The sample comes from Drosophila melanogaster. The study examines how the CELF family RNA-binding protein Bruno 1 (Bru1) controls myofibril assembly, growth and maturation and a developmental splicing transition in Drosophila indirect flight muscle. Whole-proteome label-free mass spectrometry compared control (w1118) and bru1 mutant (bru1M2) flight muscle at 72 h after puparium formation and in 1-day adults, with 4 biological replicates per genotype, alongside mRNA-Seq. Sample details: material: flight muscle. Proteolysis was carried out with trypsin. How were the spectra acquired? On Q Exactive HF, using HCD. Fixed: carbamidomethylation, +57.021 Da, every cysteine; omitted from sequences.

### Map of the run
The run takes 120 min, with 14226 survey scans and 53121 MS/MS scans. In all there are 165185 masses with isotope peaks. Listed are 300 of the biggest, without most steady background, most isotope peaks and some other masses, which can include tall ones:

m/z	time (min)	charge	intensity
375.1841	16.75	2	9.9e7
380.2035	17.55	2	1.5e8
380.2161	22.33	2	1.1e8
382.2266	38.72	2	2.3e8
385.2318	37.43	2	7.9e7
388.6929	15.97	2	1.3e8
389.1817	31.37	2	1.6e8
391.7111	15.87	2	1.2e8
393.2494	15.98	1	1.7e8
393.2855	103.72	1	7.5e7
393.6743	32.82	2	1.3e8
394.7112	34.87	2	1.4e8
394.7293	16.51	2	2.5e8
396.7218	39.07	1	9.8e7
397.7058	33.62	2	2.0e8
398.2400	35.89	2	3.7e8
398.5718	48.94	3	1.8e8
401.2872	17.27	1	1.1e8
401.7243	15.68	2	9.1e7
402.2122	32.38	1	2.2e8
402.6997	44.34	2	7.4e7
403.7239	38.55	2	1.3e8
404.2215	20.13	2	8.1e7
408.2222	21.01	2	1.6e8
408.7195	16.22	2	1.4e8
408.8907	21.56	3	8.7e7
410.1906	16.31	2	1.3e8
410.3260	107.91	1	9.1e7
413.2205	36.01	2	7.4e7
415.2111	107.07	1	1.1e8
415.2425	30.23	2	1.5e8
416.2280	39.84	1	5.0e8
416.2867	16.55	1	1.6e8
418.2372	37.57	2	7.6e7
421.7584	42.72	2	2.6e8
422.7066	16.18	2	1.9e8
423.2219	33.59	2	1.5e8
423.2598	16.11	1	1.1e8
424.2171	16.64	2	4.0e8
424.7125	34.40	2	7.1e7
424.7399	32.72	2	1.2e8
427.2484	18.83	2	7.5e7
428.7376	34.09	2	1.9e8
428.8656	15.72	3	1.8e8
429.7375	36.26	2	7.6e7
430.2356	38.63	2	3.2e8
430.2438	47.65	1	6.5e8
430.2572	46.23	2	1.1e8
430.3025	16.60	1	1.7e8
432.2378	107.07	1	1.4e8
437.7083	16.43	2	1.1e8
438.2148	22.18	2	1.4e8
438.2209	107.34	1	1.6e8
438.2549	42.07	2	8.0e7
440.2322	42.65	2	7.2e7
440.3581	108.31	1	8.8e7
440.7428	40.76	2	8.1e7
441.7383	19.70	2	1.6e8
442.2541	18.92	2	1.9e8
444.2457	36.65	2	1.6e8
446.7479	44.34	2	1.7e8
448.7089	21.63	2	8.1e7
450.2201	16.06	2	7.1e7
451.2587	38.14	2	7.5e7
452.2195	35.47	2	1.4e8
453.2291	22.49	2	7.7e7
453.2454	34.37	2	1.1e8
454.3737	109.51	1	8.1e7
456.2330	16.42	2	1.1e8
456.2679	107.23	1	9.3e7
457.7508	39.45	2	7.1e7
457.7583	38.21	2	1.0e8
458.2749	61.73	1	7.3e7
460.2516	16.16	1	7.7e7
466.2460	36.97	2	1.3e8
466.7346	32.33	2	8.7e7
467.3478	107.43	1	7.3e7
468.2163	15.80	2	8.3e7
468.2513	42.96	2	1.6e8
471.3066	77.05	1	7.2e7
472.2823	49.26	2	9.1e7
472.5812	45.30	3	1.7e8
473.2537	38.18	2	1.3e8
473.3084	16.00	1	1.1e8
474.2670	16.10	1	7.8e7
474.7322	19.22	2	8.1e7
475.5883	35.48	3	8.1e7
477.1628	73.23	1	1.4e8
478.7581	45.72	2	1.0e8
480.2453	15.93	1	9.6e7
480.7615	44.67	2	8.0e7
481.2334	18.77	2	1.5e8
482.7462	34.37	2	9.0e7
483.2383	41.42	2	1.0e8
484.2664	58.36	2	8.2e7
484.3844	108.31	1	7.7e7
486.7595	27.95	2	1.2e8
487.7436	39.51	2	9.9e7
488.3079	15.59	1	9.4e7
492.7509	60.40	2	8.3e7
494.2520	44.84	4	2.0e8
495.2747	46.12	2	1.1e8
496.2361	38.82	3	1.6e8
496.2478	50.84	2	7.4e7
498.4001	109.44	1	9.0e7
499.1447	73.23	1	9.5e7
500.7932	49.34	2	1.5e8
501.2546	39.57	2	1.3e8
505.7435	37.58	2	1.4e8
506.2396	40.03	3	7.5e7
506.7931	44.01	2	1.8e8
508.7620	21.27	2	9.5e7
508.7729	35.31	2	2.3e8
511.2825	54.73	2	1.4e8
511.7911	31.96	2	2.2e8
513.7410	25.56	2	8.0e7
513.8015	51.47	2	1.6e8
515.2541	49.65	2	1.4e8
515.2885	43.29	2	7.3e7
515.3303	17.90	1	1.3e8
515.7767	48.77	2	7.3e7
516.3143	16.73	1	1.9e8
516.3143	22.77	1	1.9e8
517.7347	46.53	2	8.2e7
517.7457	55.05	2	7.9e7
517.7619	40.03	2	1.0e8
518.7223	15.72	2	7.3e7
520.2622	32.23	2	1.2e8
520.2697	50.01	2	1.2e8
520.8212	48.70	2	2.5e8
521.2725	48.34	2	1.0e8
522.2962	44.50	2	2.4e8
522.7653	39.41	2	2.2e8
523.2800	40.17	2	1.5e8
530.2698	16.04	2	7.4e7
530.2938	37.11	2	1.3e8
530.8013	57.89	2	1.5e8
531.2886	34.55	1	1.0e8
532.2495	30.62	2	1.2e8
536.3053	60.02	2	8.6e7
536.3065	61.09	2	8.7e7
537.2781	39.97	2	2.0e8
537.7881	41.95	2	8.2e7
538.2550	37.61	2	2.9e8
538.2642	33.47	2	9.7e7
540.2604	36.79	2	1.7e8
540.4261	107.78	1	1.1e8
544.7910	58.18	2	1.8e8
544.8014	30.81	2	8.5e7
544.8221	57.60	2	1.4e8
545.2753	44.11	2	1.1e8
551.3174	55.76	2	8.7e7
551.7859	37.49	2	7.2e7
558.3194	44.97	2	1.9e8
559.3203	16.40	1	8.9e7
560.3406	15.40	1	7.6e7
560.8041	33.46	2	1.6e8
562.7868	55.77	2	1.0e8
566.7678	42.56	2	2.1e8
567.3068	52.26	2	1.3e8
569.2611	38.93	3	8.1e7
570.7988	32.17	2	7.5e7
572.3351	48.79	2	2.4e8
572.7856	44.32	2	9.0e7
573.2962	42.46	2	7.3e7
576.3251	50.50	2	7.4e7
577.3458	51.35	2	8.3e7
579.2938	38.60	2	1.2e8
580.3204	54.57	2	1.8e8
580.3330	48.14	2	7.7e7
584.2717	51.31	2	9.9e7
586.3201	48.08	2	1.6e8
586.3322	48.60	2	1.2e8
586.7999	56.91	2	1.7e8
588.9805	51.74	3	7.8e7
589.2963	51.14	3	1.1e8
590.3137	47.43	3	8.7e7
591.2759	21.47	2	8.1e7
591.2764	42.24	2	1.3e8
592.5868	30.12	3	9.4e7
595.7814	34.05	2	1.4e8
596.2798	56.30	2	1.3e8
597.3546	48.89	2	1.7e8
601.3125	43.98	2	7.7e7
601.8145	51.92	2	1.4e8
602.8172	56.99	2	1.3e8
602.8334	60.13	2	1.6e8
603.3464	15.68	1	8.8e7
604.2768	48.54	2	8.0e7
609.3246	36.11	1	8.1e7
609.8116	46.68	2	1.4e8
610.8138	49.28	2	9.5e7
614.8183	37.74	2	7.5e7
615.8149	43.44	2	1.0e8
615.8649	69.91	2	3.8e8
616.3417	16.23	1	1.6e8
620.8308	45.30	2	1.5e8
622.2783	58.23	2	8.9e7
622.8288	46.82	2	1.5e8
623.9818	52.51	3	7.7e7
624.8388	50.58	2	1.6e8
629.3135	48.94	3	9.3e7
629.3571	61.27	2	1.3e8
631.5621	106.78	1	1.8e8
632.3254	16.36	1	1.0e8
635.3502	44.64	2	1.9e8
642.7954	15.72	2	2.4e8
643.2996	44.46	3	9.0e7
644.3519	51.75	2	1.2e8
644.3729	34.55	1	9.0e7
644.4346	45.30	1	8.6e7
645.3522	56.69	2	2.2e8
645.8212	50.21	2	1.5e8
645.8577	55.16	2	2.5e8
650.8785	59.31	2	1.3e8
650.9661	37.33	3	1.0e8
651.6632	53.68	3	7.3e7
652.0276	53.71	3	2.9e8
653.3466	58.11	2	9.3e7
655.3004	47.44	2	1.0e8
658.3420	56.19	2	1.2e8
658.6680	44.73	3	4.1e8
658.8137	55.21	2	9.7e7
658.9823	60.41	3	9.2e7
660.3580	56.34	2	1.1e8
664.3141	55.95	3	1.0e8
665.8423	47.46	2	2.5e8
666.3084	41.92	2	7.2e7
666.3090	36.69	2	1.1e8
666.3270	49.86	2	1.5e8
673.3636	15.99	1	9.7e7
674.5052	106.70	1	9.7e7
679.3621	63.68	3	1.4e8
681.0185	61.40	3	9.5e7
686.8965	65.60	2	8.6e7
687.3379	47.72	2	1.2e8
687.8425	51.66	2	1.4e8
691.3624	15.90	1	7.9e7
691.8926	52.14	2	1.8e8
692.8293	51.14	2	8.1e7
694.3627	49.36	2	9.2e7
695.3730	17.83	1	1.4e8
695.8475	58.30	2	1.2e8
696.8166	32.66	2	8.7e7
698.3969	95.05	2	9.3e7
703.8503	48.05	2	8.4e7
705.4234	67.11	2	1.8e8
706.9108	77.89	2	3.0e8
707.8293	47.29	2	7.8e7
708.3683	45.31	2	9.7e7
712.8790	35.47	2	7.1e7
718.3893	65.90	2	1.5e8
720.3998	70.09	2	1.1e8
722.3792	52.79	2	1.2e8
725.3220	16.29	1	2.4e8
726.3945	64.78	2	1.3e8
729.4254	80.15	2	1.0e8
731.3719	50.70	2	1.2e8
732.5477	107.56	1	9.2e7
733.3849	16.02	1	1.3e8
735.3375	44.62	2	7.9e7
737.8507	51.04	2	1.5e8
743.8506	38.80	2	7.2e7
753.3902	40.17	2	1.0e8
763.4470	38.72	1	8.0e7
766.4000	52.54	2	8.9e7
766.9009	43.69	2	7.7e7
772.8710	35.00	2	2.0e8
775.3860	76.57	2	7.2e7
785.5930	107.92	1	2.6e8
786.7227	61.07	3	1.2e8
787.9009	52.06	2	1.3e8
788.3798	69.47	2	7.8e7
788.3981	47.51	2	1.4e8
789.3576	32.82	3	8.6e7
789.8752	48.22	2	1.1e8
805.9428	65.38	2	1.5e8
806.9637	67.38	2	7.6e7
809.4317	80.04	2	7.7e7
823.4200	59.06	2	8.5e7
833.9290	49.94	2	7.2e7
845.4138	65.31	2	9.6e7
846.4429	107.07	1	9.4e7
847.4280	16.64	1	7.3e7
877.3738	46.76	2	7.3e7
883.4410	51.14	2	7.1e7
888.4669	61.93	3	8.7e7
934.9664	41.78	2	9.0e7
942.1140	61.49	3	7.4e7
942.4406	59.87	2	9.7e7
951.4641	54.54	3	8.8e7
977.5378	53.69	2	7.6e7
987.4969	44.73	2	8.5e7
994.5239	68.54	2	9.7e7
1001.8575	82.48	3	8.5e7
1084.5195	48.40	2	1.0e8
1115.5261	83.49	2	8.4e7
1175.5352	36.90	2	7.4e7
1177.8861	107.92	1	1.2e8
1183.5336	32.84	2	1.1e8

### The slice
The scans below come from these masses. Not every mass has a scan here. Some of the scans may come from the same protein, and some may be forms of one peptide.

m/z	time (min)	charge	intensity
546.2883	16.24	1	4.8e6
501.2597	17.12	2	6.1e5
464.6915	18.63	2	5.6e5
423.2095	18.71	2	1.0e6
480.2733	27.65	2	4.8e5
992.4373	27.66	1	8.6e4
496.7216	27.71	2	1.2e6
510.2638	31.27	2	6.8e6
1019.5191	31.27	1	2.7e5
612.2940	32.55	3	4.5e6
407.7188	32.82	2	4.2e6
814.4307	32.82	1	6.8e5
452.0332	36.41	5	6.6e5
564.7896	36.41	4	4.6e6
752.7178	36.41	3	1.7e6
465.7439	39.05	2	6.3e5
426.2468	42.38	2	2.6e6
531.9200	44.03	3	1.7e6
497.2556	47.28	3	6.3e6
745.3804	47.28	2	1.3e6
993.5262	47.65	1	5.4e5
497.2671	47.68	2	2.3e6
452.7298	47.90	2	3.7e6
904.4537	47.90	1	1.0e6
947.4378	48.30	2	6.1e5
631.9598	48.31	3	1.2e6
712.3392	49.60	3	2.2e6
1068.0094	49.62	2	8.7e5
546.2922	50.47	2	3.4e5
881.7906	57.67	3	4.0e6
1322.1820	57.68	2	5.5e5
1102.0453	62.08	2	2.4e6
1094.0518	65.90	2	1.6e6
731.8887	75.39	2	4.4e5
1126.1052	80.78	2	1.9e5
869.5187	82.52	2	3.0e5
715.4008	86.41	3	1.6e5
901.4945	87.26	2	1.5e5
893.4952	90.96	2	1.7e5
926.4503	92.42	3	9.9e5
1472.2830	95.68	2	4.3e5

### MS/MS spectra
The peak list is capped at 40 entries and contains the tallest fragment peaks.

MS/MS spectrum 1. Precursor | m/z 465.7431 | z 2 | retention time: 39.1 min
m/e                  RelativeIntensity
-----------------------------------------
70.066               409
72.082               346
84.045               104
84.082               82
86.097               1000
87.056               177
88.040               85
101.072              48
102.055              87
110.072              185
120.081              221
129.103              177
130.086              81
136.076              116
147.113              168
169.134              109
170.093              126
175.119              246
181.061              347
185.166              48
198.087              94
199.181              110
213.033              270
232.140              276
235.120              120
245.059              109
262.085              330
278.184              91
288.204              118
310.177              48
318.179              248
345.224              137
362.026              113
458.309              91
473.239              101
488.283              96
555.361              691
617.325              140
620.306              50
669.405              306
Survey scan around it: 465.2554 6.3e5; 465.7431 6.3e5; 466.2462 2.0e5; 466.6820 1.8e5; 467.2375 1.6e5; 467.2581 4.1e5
Ions assigned: 175.12 y1 | 232.14 y2 | 345.22 y3 | 458.31 y4 | 555.36 y5 | 278.18 y5²⁺ | 669.41 y6 | 262.09 b2 | 198.09 b2-CH4SO | 245.06 b2-NH3 | 87.06 a1 | 70.07 imm(P) | 86.10 imm(L/I)
Call: NM[Oxidation]NPLLGR (very strong, 99%)
Protein: Sideroflexin-1-3 (Sfxn1-3, Q9VN13)

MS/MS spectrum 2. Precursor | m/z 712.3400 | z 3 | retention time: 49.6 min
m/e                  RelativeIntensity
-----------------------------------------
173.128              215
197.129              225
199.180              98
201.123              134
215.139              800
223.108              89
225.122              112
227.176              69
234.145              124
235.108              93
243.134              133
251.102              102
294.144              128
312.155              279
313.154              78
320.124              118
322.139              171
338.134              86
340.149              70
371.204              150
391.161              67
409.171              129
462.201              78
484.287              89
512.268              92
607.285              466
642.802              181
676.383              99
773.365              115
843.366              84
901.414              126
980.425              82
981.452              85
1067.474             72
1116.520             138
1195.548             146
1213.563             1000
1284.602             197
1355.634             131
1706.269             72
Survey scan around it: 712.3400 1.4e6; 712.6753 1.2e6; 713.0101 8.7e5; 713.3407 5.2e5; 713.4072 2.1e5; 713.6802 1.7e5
Ions assigned: 234.15 y2 | 371.20 y3 | 484.29 y4 | 773.37 y6 | 901.41 y7 | 1116.52 y9 | 1213.56 y10 | 607.29 y10²⁺ | 1284.60 y11 | 642.80 y11²⁺ | 1355.63 y12 | 243.13 b2 | 1195.55 y10-H2O | 225.12 b2-H2O | 312.16 b3-H2O | 512.27 b5-H2O | 215.14 a2 | 173.13 int. IS-CO | 201.12 int. IS | 223.11 int. SY-CO | 235.11 int. YA | 251.10 int. SY | 320.12 int. SSY-H2O | 322.14 int. SYA | 338.13 int. SSY | 409.17 int. SSYA
Call: EISLSSYAAPSQQCEIHSK (very strong, 99%)
Protein: Uncharacterized protein, isoform L (Dmel\CG1674, H9XVM9)

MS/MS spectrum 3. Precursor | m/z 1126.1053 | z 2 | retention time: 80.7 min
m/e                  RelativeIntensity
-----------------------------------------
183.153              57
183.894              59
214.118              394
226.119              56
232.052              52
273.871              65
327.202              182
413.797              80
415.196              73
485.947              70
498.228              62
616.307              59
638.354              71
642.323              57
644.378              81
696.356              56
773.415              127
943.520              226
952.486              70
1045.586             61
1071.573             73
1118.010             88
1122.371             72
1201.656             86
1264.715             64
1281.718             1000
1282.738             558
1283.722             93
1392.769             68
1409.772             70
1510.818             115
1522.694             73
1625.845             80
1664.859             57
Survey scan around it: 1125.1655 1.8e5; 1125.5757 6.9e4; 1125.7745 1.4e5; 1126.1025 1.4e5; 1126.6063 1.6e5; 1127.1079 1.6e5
Ions assigned: 644.38 y6 | 773.42 y7 | 943.52 y9 | 1071.57 y10 | 1281.72 y12 | 1409.77 y13 | 1510.82 y14 | 214.12 b2 | 327.20 b3 | 952.49 b8-H2O | 226.12 int. QP | 415.20 int. IWD | 638.35 int. PLQAVE
Call: VNIWDLTQPLQAVENAQLAK (strong, 90%)
Protein: Glutamate-rich WD repeat-containing protein 1 (l(2)09851, Q8SYL1)

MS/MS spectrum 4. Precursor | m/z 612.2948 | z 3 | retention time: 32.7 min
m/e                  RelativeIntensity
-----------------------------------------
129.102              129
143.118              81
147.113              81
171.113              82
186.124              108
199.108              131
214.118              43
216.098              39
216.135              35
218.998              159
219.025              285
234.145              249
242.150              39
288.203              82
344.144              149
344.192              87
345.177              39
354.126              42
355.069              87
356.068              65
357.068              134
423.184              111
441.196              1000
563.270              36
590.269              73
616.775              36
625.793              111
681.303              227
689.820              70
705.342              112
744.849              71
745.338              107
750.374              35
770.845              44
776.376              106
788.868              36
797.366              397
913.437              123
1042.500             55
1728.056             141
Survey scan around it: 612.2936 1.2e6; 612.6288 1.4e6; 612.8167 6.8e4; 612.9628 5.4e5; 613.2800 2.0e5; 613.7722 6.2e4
Ions assigned: 147.11 y1 | 234.15 y2 | 563.27 y5 | 705.34 y7 | 776.38 y8 | 913.44 y9 | 590.27 y11²⁺ | 625.79 y12²⁺ | 689.82 y13²⁺ | 797.37 y15²⁺ | 242.15 b3 | 129.10 y1-H2O | 216.14 y2-H2O | 345.18 y3-H2O | 681.30 y13-NH3²⁺ | 744.85 y14-H2O²⁺ | 745.34 y14-NH3²⁺ | 214.12 int. AAA
Call: AGISQQAHEHAAAAEESK (very strong, 99%)
Protein: D.melanogaster coding region cloned by GAL4 enhancer trap line (Chchd3, Q24269)

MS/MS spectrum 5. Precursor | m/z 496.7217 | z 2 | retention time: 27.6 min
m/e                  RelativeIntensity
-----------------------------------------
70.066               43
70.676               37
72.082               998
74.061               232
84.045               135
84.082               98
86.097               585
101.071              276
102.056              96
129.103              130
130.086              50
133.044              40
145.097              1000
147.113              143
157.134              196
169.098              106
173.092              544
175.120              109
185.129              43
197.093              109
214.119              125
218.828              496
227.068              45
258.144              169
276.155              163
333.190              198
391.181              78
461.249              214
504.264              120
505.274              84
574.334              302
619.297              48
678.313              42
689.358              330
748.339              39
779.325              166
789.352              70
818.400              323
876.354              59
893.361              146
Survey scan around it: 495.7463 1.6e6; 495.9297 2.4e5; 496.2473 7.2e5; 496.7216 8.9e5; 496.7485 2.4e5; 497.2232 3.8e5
Ions assigned: 147.11 y1 | 276.16 y2 | 391.18 y3 | 504.26 y4 | 619.30 y5 | 779.33 y6 | 893.36 y7 | 214.12 b2 | 129.10 y1-H2O | 130.09 y1-NH3 | 258.14 y2-H2O | 876.35 y7-NH3 | 197.09 b2-NH3 | 72.08 imm(V) | 84.05 imm(E-H2O) | 84.08 imm(K-NH3) | 86.10 imm(L/I) | 102.06 imm(E) | 133.04 imm(C(cam))
Call: VNCDLDEK (very strong, 99%)
Protein: Uncharacterized protein, isoform L (Dmel\CG1674, H9XVM9)
Probable second peptide in the scan: TAEDLQSAR, charge 2, m/z 495.75; its peaks: 173.09 b2 | 175.12 y1 | 333.19 y3 | 461.25 y4 | 574.33 y5 | 689.36 y6 | 818.40 y7

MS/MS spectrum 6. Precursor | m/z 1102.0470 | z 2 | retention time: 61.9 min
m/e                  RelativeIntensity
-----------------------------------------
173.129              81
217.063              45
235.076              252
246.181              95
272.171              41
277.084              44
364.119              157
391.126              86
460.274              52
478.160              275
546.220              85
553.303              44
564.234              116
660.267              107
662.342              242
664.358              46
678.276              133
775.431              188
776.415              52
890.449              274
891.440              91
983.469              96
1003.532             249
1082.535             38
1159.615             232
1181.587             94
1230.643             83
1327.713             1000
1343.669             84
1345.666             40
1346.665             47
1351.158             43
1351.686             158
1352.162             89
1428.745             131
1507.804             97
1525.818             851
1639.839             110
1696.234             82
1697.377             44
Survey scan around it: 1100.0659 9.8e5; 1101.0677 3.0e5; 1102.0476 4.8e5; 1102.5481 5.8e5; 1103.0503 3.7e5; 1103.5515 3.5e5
Ions assigned: 246.18 y2 | 460.27 y4 | 662.34 y6 | 775.43 y7 | 890.45 y8 | 1003.53 y9 | 1159.62 y11 | 1230.64 y12 | 1327.71 y13 | 664.36 y13²⁺ | 1428.75 y14 | 1525.82 y15 | 1639.84 y16 | 564.23 b5 | 678.28 b6 | 1507.80 y15-H2O | 546.22 b5-H2O | 660.27 b6-H2O | 173.13 a2 | 217.06 int. SM[Oxidation]-H2O | 235.08 int. SM[Oxidation] | 277.08 int. M[Oxidation]E | 364.12 int. SM[Oxidation]E | 391.13 int. M[Oxidation]EN | 478.16 int. SM[Oxidation]EN
Call: TVSM[Oxidation]ENPTPAGVIDISDDVVK (very strong, 99%)
Protein: D.melanogaster coding region cloned by GAL4 enhancer trap line (Chchd3, Q24269)

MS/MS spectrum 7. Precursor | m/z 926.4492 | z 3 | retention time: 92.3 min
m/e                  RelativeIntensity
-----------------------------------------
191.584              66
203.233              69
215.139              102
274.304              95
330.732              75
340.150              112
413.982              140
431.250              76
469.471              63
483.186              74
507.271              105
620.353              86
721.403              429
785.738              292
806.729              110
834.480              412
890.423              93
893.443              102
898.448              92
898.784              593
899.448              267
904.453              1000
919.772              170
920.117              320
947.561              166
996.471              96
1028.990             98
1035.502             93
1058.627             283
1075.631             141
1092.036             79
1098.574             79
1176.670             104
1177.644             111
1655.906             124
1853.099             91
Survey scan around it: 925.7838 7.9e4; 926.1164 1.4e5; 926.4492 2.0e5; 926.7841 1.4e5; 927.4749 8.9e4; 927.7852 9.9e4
Ions assigned: no ion series assigned
Call: no confident match

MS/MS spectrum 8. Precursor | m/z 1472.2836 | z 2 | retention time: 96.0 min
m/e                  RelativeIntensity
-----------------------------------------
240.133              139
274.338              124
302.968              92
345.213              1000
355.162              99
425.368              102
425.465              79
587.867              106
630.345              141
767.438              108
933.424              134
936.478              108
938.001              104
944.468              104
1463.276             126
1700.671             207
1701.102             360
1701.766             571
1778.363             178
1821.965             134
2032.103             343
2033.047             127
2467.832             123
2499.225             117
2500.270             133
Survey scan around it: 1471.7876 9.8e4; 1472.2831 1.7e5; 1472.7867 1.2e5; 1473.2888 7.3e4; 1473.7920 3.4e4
Ions assigned: no ion series assigned
Call: no reliable match

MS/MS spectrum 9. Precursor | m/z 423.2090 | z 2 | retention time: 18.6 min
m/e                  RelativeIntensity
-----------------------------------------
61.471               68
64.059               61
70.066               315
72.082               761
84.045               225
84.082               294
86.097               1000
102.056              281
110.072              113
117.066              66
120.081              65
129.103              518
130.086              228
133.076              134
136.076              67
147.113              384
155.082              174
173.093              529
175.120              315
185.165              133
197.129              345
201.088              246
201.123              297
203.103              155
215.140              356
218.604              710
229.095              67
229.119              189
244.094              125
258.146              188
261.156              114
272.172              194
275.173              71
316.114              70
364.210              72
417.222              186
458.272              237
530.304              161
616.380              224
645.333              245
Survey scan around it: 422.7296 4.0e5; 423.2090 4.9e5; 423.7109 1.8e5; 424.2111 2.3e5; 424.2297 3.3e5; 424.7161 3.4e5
Ions assigned: 175.12 y1 | 417.22 y3 | 530.30 y4 | 645.33 y5 | 201.09 b2 | 316.11 b3 | 173.09 a2 | 84.05 imm(E-H2O) | 86.10 imm(L/I) | 102.06 imm(E)
Call: AEDLNQR (strong, 95%)
Protein: P24-related-1, isoform A (p24-1, Q9VYT6)

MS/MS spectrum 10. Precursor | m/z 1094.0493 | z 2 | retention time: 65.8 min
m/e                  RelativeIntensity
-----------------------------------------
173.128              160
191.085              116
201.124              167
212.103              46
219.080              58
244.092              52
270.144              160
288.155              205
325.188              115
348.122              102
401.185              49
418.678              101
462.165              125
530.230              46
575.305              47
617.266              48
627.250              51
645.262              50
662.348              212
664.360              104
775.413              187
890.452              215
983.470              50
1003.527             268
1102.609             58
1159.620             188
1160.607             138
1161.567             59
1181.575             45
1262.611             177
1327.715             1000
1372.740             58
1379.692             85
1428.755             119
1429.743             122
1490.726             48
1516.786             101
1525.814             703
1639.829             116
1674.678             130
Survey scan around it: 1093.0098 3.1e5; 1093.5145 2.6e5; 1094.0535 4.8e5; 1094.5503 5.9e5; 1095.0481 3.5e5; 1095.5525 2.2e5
Against scan 6, the neutral mass is about 16.00 Da lighter. Recurring here: that scan's y8, y9, y11, y13, y13²⁺, y14, y15 and y16.
Ions assigned: 575.31 y5 | 662.35 y6 | 775.41 y7 | 890.45 y8 | 1003.53 y9 | 1102.61 y10 | 1159.62 y11 | 1327.72 y13 | 664.36 y13²⁺ | 1428.76 y14 | 1525.81 y15 | 1639.83 y16 | 201.12 b2 | 288.16 b3 | 270.14 b3-H2O | 401.19 b4-H2O | 530.23 b5-H2O | 645.26 b6-NH3 | 173.13 a2 | 191.09 int. SM-CO | 212.10 int. NP | 219.08 int. SM | 244.09 int. EN | 325.19 int. PAGV | 348.12 int. SME | 462.17 int. SMEN
Call: TVSMENPTPAGVIDISDDVVK (very strong, 99%)
Protein: D.melanogaster coding region cloned by GAL4 enhancer trap line (Chchd3, Q24269)

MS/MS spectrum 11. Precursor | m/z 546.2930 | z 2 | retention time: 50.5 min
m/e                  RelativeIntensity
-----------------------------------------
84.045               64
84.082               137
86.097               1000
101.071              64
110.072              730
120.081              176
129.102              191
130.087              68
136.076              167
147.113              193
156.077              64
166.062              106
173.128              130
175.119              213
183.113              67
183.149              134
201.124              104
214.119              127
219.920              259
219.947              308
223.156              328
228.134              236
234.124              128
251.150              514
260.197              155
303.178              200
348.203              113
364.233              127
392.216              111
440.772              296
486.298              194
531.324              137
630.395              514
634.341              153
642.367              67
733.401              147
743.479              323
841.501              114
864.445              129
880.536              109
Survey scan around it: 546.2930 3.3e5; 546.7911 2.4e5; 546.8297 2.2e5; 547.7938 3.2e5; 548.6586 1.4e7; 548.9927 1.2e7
Ions assigned: 147.11 y1 | 392.22 y4 | 634.34 y6 | 733.40 y7 | 864.45 y8 | 228.13 b2 | 129.10 y1-H2O | 130.09 y1-NH3 | 84.05 imm(E-H2O) | 84.08 imm(K-NH3) | 86.10 imm(L/I)
Call: LNMVELTGSK (very strong, 99%)
Protein: Xylulose kinase (Dmel\CG3534, Q9VEQ0)

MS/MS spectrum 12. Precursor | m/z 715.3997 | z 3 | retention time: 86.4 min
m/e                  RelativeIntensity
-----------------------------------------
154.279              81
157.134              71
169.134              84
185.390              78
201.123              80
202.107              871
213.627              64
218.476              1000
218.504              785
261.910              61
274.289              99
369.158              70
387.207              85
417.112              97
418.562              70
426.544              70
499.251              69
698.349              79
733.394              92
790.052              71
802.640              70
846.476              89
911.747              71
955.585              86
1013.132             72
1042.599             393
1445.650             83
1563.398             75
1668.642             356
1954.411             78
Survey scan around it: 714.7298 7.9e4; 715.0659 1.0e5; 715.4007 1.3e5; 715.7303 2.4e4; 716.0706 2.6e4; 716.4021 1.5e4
Ions assigned: 733.39 y6 | 846.48 y7 | 1042.60 y9 | 387.21 b4 | 157.13 a2
Call: IAMAIPGMTLTPVLMNVLEK with an M+2 precursor (weak, 60%); or something unlisted (weak, 40%)
Protein: Sideroflexin-1-3 (Sfxn1-3, Q9VN13), if the peptide is right

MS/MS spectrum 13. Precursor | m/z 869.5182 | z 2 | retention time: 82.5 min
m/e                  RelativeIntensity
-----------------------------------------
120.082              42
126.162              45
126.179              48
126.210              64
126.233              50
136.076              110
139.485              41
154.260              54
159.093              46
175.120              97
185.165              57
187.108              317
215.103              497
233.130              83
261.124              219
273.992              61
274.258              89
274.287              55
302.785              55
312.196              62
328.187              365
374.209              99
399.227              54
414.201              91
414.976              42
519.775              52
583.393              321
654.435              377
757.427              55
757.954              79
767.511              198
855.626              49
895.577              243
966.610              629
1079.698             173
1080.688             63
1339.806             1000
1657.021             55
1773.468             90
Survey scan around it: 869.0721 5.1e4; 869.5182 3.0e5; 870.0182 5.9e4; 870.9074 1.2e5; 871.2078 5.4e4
Ions assigned: 175.12 y1 | 583.39 y5 | 654.44 y6 | 767.51 y7 | 895.58 y8 | 966.61 y9 | 1079.70 y10 | 1339.81 y12 | 215.10 b2 | 328.19 b3 | 399.23 b4 | 187.11 a2 | 233.13 int. PY-CO | 261.12 int. PY | 374.21 int. PYL | 136.08 imm(Y)
Call: DVLAPYLAQLAPVLVR (very strong, 99%)
Protein: Transportin-1 (Tnpo, Q86PD5)

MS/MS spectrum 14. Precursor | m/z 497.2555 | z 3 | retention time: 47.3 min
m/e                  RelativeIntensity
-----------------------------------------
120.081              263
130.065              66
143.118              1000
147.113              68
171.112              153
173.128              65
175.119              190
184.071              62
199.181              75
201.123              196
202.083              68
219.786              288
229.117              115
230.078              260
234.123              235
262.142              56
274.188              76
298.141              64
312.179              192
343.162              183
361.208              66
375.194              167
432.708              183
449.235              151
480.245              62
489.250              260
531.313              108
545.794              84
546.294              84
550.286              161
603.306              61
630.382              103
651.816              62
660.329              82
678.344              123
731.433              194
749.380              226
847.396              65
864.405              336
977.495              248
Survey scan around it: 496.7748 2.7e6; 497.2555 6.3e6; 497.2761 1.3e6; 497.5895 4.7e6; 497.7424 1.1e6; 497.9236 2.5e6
Ions assigned: 175.12 y1 | 312.18 y2 | 449.24 y3 | 550.29 y4 | 678.34 y5 | 749.38 y6 | 375.19 y6²⁺ | 864.41 y7 | 432.71 y7²⁺ | 977.50 y8 | 489.25 y8²⁺ | 545.79 y9²⁺ | 603.31 y10²⁺ | 660.33 y11²⁺ | 171.11 b2 | 480.25 y8-H2O²⁺ | 651.82 y11-NH3²⁺ | 143.12 a2 | 201.12 int. DI-CO | 202.08 int. ND-CO | 229.12 int. DI | 230.08 int. ND | 343.16 int. LND | 546.29 y9²⁺ isotope
Call: GLNDILDAQTHHR (very strong, 99%)
Protein: P24-related-1, isoform A (p24-1, Q9VYT6)

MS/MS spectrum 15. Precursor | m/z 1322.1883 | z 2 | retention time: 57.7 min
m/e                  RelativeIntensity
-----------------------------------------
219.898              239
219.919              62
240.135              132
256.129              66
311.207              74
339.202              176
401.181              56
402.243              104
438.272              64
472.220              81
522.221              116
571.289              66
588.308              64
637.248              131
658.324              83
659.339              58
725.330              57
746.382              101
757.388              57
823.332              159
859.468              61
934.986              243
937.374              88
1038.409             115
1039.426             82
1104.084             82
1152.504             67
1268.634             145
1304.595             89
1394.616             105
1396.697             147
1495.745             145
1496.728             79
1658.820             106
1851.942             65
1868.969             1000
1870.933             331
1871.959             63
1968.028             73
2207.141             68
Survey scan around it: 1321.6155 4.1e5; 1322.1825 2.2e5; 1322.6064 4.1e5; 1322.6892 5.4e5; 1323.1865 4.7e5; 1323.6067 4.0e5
Ions assigned: 402.24 y3 | 588.31 y5 | 659.34 y6 | 746.38 y7 | 859.47 y8 | 1268.63 y13 | 1396.70 y14 | 1495.75 y15 | 1658.82 y16 | 1868.97 y18 | 934.99 y18²⁺ | 1968.03 y19 | 2207.14 y22 | 1104.08 y22²⁺ | 571.29 y5-NH3 | 1851.94 y18-NH3 | 256.13 b3-H2O | 658.32 b7-H2O | 757.39 b8-H2O | 240.14 int. PAA | 339.20 int. PAAV
Call: VSSYPAAVPIYVQGGGHTISAADVQR (strong, 90%)
Protein: D.melanogaster coding region cloned by GAL4 enhancer trap line (Chchd3, Q24269)

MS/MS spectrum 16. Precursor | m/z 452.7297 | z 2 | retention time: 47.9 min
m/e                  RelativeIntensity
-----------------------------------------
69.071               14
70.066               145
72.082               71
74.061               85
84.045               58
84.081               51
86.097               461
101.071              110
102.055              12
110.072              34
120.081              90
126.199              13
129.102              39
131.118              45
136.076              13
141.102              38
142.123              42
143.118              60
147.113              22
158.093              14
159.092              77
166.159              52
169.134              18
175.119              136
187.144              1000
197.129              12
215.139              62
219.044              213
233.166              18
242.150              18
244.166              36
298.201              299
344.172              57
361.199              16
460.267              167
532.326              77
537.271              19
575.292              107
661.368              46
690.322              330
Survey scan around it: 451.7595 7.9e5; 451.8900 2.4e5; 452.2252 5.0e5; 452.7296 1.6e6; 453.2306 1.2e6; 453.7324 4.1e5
Ions assigned: 175.12 y1 | 361.20 y2 | 460.27 y3 | 575.29 y4 | 690.32 y5 | 215.14 b2 | 158.09 y1-NH3 | 344.17 y2-NH3 | 197.13 b2-H2O | 74.06 a1 | 187.14 a2 | 72.08 imm(V) | 86.10 imm(L/I) | 159.09 imm(W)
Call: TIDDVWR (very strong, 99%)
Protein: Sideroflexin-1-3 (Sfxn1-3, Q9VN13)

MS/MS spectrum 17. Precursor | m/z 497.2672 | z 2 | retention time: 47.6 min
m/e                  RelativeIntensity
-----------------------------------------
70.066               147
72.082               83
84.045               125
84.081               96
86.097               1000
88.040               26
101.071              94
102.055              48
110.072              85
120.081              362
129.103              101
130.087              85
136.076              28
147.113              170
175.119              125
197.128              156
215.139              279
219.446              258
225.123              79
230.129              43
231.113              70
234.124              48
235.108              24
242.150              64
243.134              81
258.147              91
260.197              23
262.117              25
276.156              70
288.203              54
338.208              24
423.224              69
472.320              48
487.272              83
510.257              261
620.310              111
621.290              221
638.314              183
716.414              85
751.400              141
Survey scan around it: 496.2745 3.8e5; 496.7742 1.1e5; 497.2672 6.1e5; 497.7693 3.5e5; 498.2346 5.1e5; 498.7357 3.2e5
Ions assigned: 147.11 y1 | 276.16 y2 | 423.22 y3 | 510.26 y4 | 638.31 y5 | 751.40 y6 | 243.13 b2 | 129.10 y1-H2O | 130.09 y1-NH3 | 258.15 y2-H2O | 620.31 y5-H2O | 621.29 y5-NH3 | 225.12 b2-H2O | 338.21 b3-H2O | 102.06 a1 | 215.14 a2 | 235.11 int. SF | 242.15 int. IQ | 84.05 imm(E-H2O) | 84.08 imm(K-NH3) | 86.10 imm(L/I) | 101.07 imm(Q) | 120.08 imm(F)
Call: ELIQSFEK (very strong, 99%)
Protein: Uncharacterized protein, isoform L (Dmel\CG1674, H9XVM9)

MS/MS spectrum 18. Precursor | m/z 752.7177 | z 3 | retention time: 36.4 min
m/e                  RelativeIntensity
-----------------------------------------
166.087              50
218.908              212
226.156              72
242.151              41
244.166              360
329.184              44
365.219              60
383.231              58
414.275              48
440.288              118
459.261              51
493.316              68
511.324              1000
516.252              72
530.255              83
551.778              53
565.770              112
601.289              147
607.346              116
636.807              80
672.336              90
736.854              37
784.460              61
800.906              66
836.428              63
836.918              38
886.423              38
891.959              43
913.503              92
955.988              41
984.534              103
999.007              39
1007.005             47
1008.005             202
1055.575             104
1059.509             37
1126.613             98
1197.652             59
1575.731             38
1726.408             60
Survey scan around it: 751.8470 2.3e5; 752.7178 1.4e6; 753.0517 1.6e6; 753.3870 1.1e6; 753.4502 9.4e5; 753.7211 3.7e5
Against scan 4, this peptide measures about 421.27 Da heavier. Recurring here: that scan's b3. Shifted by that mass, divided by the ion's charge: scan 4's y5 to 984.53 (y9 here), y7 to 1126.61 (y11 here), y8 to 1197.65 (y12 here), y11²⁺ to 800.91 (y15²⁺ here), y12²⁺ to 836.43 (y16²⁺ here).
Ions assigned: 244.17 y2 | 440.29 y4 | 784.46 y7 | 913.50 y8 | 984.53 y9 | 1055.58 y10 | 1126.61 y11 | 1197.65 y12 | 800.91 y15²⁺ | 836.43 y16²⁺ | 1008.01 y19²⁺ | 242.15 b3 | 329.18 b4 | 1059.51 b10 | 530.26 b10²⁺ | 565.77 b11²⁺ | 601.29 b12²⁺ | 636.81 b13²⁺ | 672.34 b14²⁺ | 736.85 b15²⁺ | 1007.01 b20²⁺ | 226.16 y2-H2O | 891.96 y17-NH3²⁺ | 955.99 y18-NH3²⁺ | 999.01 y19-H2O²⁺
Call: AGISQQAHEHAAAAEESKPVPK (very strong, 99%)
Protein: D.melanogaster coding region cloned by GAL4 enhancer trap line (Chchd3, Q24269)

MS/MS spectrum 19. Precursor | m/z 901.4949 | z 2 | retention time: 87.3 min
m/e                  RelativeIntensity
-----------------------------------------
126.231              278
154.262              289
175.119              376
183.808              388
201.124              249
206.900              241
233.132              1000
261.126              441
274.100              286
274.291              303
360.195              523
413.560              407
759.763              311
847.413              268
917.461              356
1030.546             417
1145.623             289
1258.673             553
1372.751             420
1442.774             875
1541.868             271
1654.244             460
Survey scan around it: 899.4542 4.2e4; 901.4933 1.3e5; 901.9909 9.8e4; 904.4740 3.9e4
Ions assigned: 175.12 y1 | 917.46 y9 | 1030.55 y10 | 1258.67 y12 | 1442.77 y14 | 1541.87 y15 | 261.13 b2 | 360.20 b3 | 233.13 a2 | 201.12 int. LS
Call: M[Oxidation]IVALDLLSGLAEGLDR (strong, 90%)
Protein: Transportin-1 (Tnpo, Q86PD5)

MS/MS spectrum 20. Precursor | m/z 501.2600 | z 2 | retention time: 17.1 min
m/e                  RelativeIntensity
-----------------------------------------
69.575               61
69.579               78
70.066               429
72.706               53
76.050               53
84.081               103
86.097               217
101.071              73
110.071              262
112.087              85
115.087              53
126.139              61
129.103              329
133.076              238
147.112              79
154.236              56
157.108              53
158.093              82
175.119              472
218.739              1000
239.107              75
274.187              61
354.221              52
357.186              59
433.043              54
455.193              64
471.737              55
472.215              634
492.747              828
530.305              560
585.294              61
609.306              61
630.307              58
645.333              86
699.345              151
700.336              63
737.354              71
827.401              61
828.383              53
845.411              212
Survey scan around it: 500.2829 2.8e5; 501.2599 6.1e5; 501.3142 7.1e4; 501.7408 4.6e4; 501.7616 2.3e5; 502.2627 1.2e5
Against scan 9, the neutral mass is about 156.10 Da heavier. The peaks in common include that scan's y1, y4 and y5. Shifted by that mass: that scan's b2 to 357.19 (b3 here), b3 to 472.22 (b4 here).
Ions assigned: 175.12 y1 | 530.31 y4 | 645.33 y5 | 845.41 y7 | 357.19 b3 | 472.22 b4 | 585.29 b5 | 699.35 b6 | 827.40 b7 | 157.11 y1-H2O | 158.09 y1-NH3 | 828.38 y7-NH3 | 455.19 b4-NH3 | 492.75 precursor-NH3²⁺ | 86.10 imm(L/I) | 101.07 imm(Q) | 112.09 imm(R-NH3)
Call: RAEDLNQR (very strong, 99%)
Protein: P24-related-1, isoform A (p24-1, Q9VYT6)

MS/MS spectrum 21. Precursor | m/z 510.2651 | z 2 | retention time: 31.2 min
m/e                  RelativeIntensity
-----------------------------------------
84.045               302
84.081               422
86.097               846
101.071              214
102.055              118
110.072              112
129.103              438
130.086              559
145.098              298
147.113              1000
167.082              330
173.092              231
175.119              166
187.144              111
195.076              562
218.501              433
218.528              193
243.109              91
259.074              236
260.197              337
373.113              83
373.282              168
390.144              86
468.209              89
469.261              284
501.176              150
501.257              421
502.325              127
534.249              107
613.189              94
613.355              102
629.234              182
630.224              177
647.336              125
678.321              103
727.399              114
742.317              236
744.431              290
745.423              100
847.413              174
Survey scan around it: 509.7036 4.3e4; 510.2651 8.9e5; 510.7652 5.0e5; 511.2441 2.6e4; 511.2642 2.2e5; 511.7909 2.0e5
Ions assigned: 147.11 y1 | 260.20 y2 | 373.28 y3 | 502.33 y4 | 744.43 y6 | 390.14 b3 | 129.10 y1-H2O | 130.09 y1-NH3 | 613.36 y5-NH3 | 727.40 y6-NH3 | 259.07 b2-NH3 | 501.18 b4-NH3 | 629.23 b5-H2O | 630.22 b5-NH3 | 742.32 b6-H2O | 101.07 a1 | 501.26 precursor-H2O²⁺ | 243.11 int. NQ | 84.05 imm(E-H2O) | 84.08 imm(K-NH3) | 86.10 imm(L/I) | 102.06 imm(E)
Call: QM[Oxidation]NQELIK (very strong, 99%)
Protein: D.melanogaster coding region cloned by GAL4 enhancer trap line (Chchd3, Q24269)

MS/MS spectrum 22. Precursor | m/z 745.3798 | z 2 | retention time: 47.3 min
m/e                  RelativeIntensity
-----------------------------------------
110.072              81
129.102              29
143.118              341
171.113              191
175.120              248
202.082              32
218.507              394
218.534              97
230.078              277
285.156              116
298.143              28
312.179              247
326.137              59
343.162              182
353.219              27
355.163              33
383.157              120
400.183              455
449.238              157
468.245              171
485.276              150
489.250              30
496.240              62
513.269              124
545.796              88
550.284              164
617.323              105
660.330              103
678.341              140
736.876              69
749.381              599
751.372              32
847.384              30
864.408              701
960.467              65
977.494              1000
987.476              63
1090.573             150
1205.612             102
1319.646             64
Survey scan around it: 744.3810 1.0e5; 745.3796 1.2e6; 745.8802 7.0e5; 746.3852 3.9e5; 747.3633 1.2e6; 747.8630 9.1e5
Same neutral mass as scan 14, in a different charge state and at about the same time. Recurring here: scan 14's y4, y5, y6, y7, y8, y8²⁺, y9²⁺ and y11²⁺.
Ions assigned: 175.12 y1 | 312.18 y2 | 449.24 y3 | 550.28 y4 | 678.34 y5 | 749.38 y6 | 864.41 y7 | 977.49 y8 | 489.25 y8²⁺ | 1090.57 y9 | 545.80 y9²⁺ | 1205.61 y10 | 1319.65 y11 | 660.33 y11²⁺ | 171.11 b2 | 285.16 b3 | 400.18 b4 | 513.27 b5 | 847.38 y7-NH3 | 960.47 y8-NH3 | 383.16 b4-NH3 | 496.24 b5-NH3 | 143.12 a2 | 485.28 a5 | 202.08 int. ND-CO | 230.08 int. ND | 343.16 int. LND | 110.07 imm(H)
Call: GLNDILDAQTHHR (very strong, 99%)
Protein: P24-related-1, isoform A (p24-1, Q9VYT6)

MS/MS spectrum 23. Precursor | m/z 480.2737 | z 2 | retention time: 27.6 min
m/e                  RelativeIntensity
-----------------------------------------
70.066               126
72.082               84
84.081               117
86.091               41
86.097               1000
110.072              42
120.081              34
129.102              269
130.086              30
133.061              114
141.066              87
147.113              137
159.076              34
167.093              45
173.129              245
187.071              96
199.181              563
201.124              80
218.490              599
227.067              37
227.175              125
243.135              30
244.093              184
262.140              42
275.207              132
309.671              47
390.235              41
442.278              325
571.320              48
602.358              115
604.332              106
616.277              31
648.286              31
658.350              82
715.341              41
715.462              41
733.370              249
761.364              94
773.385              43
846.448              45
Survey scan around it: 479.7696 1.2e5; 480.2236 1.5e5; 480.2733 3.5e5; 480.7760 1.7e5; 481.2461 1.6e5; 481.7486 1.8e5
Ions assigned: 147.11 y1 | 275.21 y2 | 390.24 y3 | 604.33 y5 | 733.37 y6 | 846.45 y7 | 227.18 b2 | 129.10 y1-H2O | 130.09 y1-NH3 | 199.18 a2 | 243.14 int. IE | 72.08 imm(V) | 84.08 imm(K-NH3) | 86.10 imm(L/I)
Call: IIEVDDKK (very strong, 99%)
Protein: Ras-related protein Rab-14 (Rab14, Q86BK8)

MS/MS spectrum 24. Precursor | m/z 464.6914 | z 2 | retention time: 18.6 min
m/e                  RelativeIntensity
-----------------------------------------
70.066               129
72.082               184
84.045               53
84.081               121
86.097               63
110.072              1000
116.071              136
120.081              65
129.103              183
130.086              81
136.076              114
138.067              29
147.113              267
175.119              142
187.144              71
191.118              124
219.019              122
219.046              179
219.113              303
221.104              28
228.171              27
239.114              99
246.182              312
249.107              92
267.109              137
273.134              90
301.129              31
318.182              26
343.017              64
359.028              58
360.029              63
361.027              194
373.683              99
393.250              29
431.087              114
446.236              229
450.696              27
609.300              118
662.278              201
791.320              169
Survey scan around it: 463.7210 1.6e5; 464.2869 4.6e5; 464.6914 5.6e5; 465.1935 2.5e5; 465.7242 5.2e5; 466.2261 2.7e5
Ions assigned: 175.12 y1 | 662.28 y5 | 791.32 y6 | 267.11 b2 | 239.11 a2 | 84.05 imm(E-H2O) | 110.07 imm(H)
Call: HENEDER (strong, 85%); or something unlisted (very weak, 15%)
Protein: Autophagy-related protein 101 (Atg101, Q9VWQ1)

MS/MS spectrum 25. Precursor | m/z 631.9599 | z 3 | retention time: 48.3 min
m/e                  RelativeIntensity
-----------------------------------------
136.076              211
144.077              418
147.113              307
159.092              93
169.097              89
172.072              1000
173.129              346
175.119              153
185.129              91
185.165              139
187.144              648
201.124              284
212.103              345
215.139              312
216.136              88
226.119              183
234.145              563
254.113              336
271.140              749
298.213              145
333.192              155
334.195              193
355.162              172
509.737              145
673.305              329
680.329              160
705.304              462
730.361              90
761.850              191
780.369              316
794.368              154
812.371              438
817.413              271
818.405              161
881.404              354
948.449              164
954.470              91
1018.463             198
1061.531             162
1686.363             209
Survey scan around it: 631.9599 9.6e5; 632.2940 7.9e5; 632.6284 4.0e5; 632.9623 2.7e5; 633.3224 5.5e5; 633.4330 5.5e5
Ions assigned: 147.11 y1 | 234.15 y2 | 680.33 y6 | 794.37 y7 | 881.40 y8 | 1018.46 y9 | 509.74 y9²⁺ | 705.30 y12²⁺ | 761.85 y13²⁺ | 812.37 y14²⁺ | 172.07 b2 | 271.14 b3 | 216.14 y2-H2O | 954.47 y9-CH4SO | 673.31 y12-CH4SO²⁺ | 780.37 y14-CH4SO²⁺ | 254.11 b3-NH3 | 355.16 b4-NH3 | 144.08 a2 | 173.13 int. VT-CO | 187.14 int. TL-CO | 201.12 int. VT | 215.14 int. TL
Call: NGVTLFDEHSNEM[Oxidation]GISK (very strong, 99%)
Protein: Sideroflexin-1-3 (Sfxn1-3, Q9VN13)

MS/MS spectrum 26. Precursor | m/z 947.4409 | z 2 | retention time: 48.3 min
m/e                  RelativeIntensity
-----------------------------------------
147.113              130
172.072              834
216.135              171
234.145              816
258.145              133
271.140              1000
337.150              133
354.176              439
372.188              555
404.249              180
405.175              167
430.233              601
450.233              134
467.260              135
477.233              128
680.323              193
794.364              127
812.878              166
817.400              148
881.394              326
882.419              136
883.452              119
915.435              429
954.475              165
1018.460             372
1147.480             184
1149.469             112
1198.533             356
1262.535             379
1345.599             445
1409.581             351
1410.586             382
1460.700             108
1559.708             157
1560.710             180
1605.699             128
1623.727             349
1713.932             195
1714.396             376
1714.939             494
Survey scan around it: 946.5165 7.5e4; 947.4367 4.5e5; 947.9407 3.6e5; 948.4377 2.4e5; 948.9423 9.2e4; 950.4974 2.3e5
The same neutral mass as scan 25, in a different charge state and at about the same time. Shared peaks include that scan's b2, b3, y1, y2, y6, y7, y8 and y9.
Ions assigned: 147.11 y1 | 234.15 y2 | 404.25 y4 | 680.32 y6 | 794.36 y7 | 881.39 y8 | 1018.46 y9 | 1262.54 y11 | 1623.73 y14 | 172.07 b2 | 271.14 b3 | 372.19 b4 | 216.14 y2-H2O | 817.40 y8-CH4SO | 1198.53 y11-CH4SO | 1345.60 y12-CH4SO | 354.18 b4-H2O | 467.26 b5-H2O | 915.44 precursor-CH4SO²⁺ | 258.15 int. GVT | 477.23 int. TLFD
Call: NGVTLFDEHSNEM[Oxidation]GISK (very strong, 99%)
Protein: Sideroflexin-1-3 (Sfxn1-3, Q9VN13)

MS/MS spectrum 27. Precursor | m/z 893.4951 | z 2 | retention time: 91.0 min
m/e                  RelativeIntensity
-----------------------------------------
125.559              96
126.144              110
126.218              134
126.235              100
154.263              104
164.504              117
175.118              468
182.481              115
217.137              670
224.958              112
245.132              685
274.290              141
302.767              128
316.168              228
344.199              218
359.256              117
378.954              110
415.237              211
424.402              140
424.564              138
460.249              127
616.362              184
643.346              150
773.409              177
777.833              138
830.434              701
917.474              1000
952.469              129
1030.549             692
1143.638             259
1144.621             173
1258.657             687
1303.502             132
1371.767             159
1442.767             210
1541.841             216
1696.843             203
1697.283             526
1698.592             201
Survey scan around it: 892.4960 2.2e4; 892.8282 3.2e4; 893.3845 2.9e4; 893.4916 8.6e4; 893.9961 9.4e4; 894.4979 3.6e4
Relative to scan 19, this peptide measures about 16.00 Da lighter. Recurring here: scan 19's y1, y9, y10, y12, y14 and y15. Shifted by that mass: scan 19's b2 to 245.13, b3 to 344.20.
Ions assigned: 175.12 y1 | 460.25 y4 | 773.41 y7 | 830.43 y8 | 917.47 y9 | 1030.55 y10 | 1143.64 y11 | 1258.66 y12 | 1442.77 y14 | 1541.84 y15 | 245.13 b2 | 344.20 b3 | 415.24 b4 | 643.35 b6 | 217.14 a2
Call: MIVALDLLSGLAEGLDR (very strong, 99%)
Protein: Transportin-1 (Tnpo, Q86PD5)

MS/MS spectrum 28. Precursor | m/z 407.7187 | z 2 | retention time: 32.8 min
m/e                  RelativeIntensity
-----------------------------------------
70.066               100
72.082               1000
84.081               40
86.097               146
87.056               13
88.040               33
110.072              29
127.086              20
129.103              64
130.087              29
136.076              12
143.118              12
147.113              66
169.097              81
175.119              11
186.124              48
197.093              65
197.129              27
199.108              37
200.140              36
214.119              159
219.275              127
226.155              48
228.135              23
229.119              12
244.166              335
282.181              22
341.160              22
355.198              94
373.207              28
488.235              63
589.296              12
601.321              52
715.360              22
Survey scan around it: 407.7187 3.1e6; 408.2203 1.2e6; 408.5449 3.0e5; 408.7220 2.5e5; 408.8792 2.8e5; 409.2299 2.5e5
Ions assigned: 147.11 y1 | 244.17 y2 | 373.21 y3 | 488.24 y4 | 601.32 y5 | 715.36 y6 | 214.12 b2 | 129.10 y1-H2O | 130.09 y1-NH3 | 226.16 y2-H2O | 355.20 y3-H2O | 197.09 b2-NH3 | 186.12 a2 | 200.14 int. NI-CO | 228.14 int. NI | 229.12 int. ID | 70.07 imm(P) | 72.08 imm(V) | 84.08 imm(K-NH3) | 86.10 imm(L/I) | 87.06 imm(N) | 88.04 imm(D)
Call: VNIDEPK (very strong, 99%)
Protein: Sideroflexin-1-3 (Sfxn1-3, Q9VN13)

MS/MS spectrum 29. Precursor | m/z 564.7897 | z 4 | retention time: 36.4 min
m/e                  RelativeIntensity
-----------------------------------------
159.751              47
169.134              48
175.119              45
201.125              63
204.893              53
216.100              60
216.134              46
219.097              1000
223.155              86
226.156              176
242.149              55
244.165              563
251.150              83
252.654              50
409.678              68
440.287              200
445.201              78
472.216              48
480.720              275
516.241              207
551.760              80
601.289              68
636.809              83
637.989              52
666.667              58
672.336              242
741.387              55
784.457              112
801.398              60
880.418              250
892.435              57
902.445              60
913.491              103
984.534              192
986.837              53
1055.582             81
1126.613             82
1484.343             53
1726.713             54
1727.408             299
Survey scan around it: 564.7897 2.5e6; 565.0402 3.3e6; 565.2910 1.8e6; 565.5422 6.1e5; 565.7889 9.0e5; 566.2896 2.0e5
The same neutral mass as scan 18, at another charge and at about the same time. Recurring here: that scan's b13²⁺, y2, y4, y7, y8, y9, y10 and y11.
Ions assigned: 244.17 y2 | 440.29 y4 | 784.46 y7 | 913.49 y8 | 984.53 y9 | 1055.58 y10 | 1126.61 y11 | 242.15 b3 | 601.29 b12²⁺ | 636.81 b13²⁺ | 226.16 y2-H2O
Call: AGISQQAHEHAAAAEESKPVPK (strong, 90%)
Protein: D.melanogaster coding region cloned by GAL4 enhancer trap line (Chchd3, Q24269)

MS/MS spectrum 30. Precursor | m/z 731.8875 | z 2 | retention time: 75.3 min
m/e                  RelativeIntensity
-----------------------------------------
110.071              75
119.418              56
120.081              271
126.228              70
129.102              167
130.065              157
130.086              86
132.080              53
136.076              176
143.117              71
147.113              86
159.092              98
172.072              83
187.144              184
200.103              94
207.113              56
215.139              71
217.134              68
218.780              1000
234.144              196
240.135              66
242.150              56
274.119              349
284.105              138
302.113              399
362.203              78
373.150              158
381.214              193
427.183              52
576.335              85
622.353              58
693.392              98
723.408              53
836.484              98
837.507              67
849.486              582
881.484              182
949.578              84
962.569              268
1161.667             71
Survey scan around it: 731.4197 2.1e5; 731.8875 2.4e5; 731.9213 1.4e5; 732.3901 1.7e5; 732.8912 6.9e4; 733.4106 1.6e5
Ions assigned: 147.11 y1 | 234.14 y2 | 381.21 y3 | 622.35 y5 | 693.39 y6 | 849.49 y8 | 962.57 y9 | 1161.67 y11 | 302.11 b2 | 373.15 b3 | 129.10 y1-H2O | 130.09 y1-NH3 | 284.11 b2-H2O | 274.12 a2 | 200.10 int. AQ | 242.15 int. QL | 120.08 imm(F) | 159.09 imm(W)
Call: DWAQLGVAQLFSK (very strong, 99%)
Protein: phosphatidate phosphatase (Lpin, Q8SXP0)
Probable second peptide in the scan: GNLEVLLFTLQSK, charge 2, m/z 731.42; its peaks: 172.07 b2 | 362.20 y3 | 576.34 y5 | 723.41 y6 | 836.48 y7 | 949.58 y8

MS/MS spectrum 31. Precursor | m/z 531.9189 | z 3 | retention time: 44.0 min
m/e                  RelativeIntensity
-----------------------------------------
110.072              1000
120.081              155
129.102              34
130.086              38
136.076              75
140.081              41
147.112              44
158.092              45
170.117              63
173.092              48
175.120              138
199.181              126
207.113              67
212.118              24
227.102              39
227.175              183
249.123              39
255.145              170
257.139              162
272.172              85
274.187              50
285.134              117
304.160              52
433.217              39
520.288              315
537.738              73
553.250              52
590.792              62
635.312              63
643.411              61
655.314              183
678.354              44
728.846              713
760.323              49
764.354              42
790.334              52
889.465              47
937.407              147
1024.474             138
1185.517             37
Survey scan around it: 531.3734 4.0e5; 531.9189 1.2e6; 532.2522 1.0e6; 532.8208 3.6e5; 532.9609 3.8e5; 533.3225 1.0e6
Ions assigned: 175.12 y1 | 272.17 y2 | 520.29 y4 | 635.31 y5 | 764.35 y6 | 1024.47 y8 | 590.79 y9²⁺ | 655.31 y10²⁺ | 728.85 y11²⁺ | 285.13 b2 | 537.74 b8²⁺ | 158.09 y1-NH3 | 255.15 y2-NH3 | 553.25 b4-NH3 | 257.14 a2 | 249.12 int. TF | 433.22 int. FER | 110.07 imm(H) | 120.08 imm(F) | 136.08 imm(Y)
Call: HFERPYEDTFPR (very strong, 99%)
Protein: Uncharacterized protein, isoform L (Dmel\CG1674, H9XVM9)

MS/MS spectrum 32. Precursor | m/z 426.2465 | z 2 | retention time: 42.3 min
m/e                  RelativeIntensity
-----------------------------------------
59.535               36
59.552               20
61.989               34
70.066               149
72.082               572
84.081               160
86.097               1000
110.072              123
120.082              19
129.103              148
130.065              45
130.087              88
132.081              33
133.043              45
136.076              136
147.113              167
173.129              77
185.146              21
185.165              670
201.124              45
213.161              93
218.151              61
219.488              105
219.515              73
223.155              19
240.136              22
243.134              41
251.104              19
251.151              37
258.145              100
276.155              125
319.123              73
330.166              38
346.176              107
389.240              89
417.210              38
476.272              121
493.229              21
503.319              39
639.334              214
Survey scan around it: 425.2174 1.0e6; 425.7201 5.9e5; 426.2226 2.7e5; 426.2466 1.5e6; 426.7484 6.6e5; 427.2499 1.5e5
Ions assigned: 147.11 y1 | 276.16 y2 | 389.24 y3 | 476.27 y4 | 639.33 y5 | 213.16 b2 | 129.10 y1-H2O | 130.09 y1-NH3 | 258.15 y2-H2O | 185.17 a2 | 173.13 int. SI-CO | 201.12 int. SI | 243.13 int. IE | 251.10 int. YS | 330.17 int. SIE | 493.23 int. YSIE | 72.08 imm(V) | 84.08 imm(K-NH3) | 86.10 imm(L/I) | 136.08 imm(Y)
Call: LVYSIEK (moderate, 65%); or VIYSLEK (very weak, 25%)
Different peptides fit this precursor.

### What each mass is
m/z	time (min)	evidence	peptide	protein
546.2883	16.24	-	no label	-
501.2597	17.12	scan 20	RAEDLNQR	p24-1
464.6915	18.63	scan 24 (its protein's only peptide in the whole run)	HENEDER	Atg101 (rests on one peptide)
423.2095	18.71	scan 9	AEDLNQR	p24-1
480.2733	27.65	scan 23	IIEVDDKK	Rab14
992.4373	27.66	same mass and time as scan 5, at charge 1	VNCDLDEK	Uncharacterized protein, isoform L (H9XVM9)
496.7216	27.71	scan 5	VNCDLDEK	Uncharacterized protein, isoform L (H9XVM9)
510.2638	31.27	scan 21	QM[Oxidation]NQELIK	Chchd3
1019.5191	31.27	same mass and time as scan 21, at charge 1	QM[Oxidation]NQELIK	Chchd3
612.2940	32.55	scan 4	AGISQQAHEHAAAAEESK	Chchd3
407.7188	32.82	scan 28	VNIDEPK	Sfxn1-3
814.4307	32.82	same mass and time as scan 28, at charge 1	VNIDEPK	Sfxn1-3
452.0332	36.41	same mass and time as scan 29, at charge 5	AGISQQAHEHAAAAEESKPVPK	Chchd3
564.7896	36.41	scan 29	AGISQQAHEHAAAAEESKPVPK	Chchd3
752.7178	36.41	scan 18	AGISQQAHEHAAAAEESKPVPK	Chchd3
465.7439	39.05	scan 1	NM[Oxidation]NPLLGR	Sfxn1-3
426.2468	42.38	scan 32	LVYSIEK (uncertain)	-
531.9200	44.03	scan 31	HFERPYEDTFPR	Uncharacterized protein, isoform L (H9XVM9)
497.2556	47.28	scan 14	GLNDILDAQTHHR	p24-1
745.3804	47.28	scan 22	GLNDILDAQTHHR	p24-1
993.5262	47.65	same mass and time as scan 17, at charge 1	ELIQSFEK	Uncharacterized protein, isoform L (H9XVM9)
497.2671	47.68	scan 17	ELIQSFEK	Uncharacterized protein, isoform L (H9XVM9)
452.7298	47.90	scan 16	TIDDVWR	Sfxn1-3
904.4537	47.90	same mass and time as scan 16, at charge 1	TIDDVWR	Sfxn1-3
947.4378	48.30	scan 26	NGVTLFDEHSNEM[Oxidation]GISK	Sfxn1-3
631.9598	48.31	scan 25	NGVTLFDEHSNEM[Oxidation]GISK	Sfxn1-3
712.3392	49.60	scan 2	EISLSSYAAPSQQCEIHSK	Uncharacterized protein, isoform L (H9XVM9)
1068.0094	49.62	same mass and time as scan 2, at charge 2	EISLSSYAAPSQQCEIHSK	Uncharacterized protein, isoform L (H9XVM9)
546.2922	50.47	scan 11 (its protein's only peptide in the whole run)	LNMVELTGSK	Xylulose kinase (Q9VEQ0) (rests on one peptide)
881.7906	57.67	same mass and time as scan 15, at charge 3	VSSYPAAVPIYVQGGGHTISAADVQR	Chchd3
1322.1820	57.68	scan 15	VSSYPAAVPIYVQGGGHTISAADVQR	Chchd3
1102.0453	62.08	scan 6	TVSM[Oxidation]ENPTPAGVIDISDDVVK	Chchd3
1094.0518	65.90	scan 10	TVSMENPTPAGVIDISDDVVK	Chchd3
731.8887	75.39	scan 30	DWAQLGVAQLFSK	Lpin
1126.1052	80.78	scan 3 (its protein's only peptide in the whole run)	VNIWDLTQPLQAVENAQLAK	Glutamate-rich WD repeat-containing protein 1 (Q8SYL1) (rests on one peptide)
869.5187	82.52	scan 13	DVLAPYLAQLAPVLVR	Tnpo
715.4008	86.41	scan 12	IAMAIPGMTLTPVLMNVLEK with an M+2 precursor (uncertain)	Sfxn1-3, if the peptide is right
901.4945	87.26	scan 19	M[Oxidation]IVALDLLSGLAEGLDR	Tnpo
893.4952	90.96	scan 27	MIVALDLLSGLAEGLDR	Tnpo
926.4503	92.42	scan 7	no label	-
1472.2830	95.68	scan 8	no label	-

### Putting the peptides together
- Scans 1, 16, 25, 26 and 28: 4 peptides of Sideroflexin-1-3 (Sfxn1-3, Q9VN13). These scans cover residues 7-13, 63-69, 170-177 and 202-218 of its 321 residues. Scan 12 may belong here too.
- Scans 2, 5, 17 and 31: 4 peptides of Uncharacterized protein, isoform L (Dmel\CG1674, H9XVM9). These scans cover residues 678-685, 690-697 and 718-748 of its 905 residues.
- Scans 4, 6, 10, 15, 18, 21 and 29: 5 peptides of D.melanogaster coding region cloned by GAL4 enhancer trap line (Chchd3, Q24269). These scans cover residues 13-33, 37-58 and 80-113 of its 223 residues.
- Scans 9, 14, 20 and 22: 3 peptides of P24-related-1, isoform A (p24-1, Q9VYT6). These scans cover residues 142-154 and 163-170 of its 210 residues.
- Scans 13, 19 and 27: 2 peptides of Transportin-1 (Tnpo, Q86PD5). These scans cover residues 289-304 and 644-660 of its 893 residues.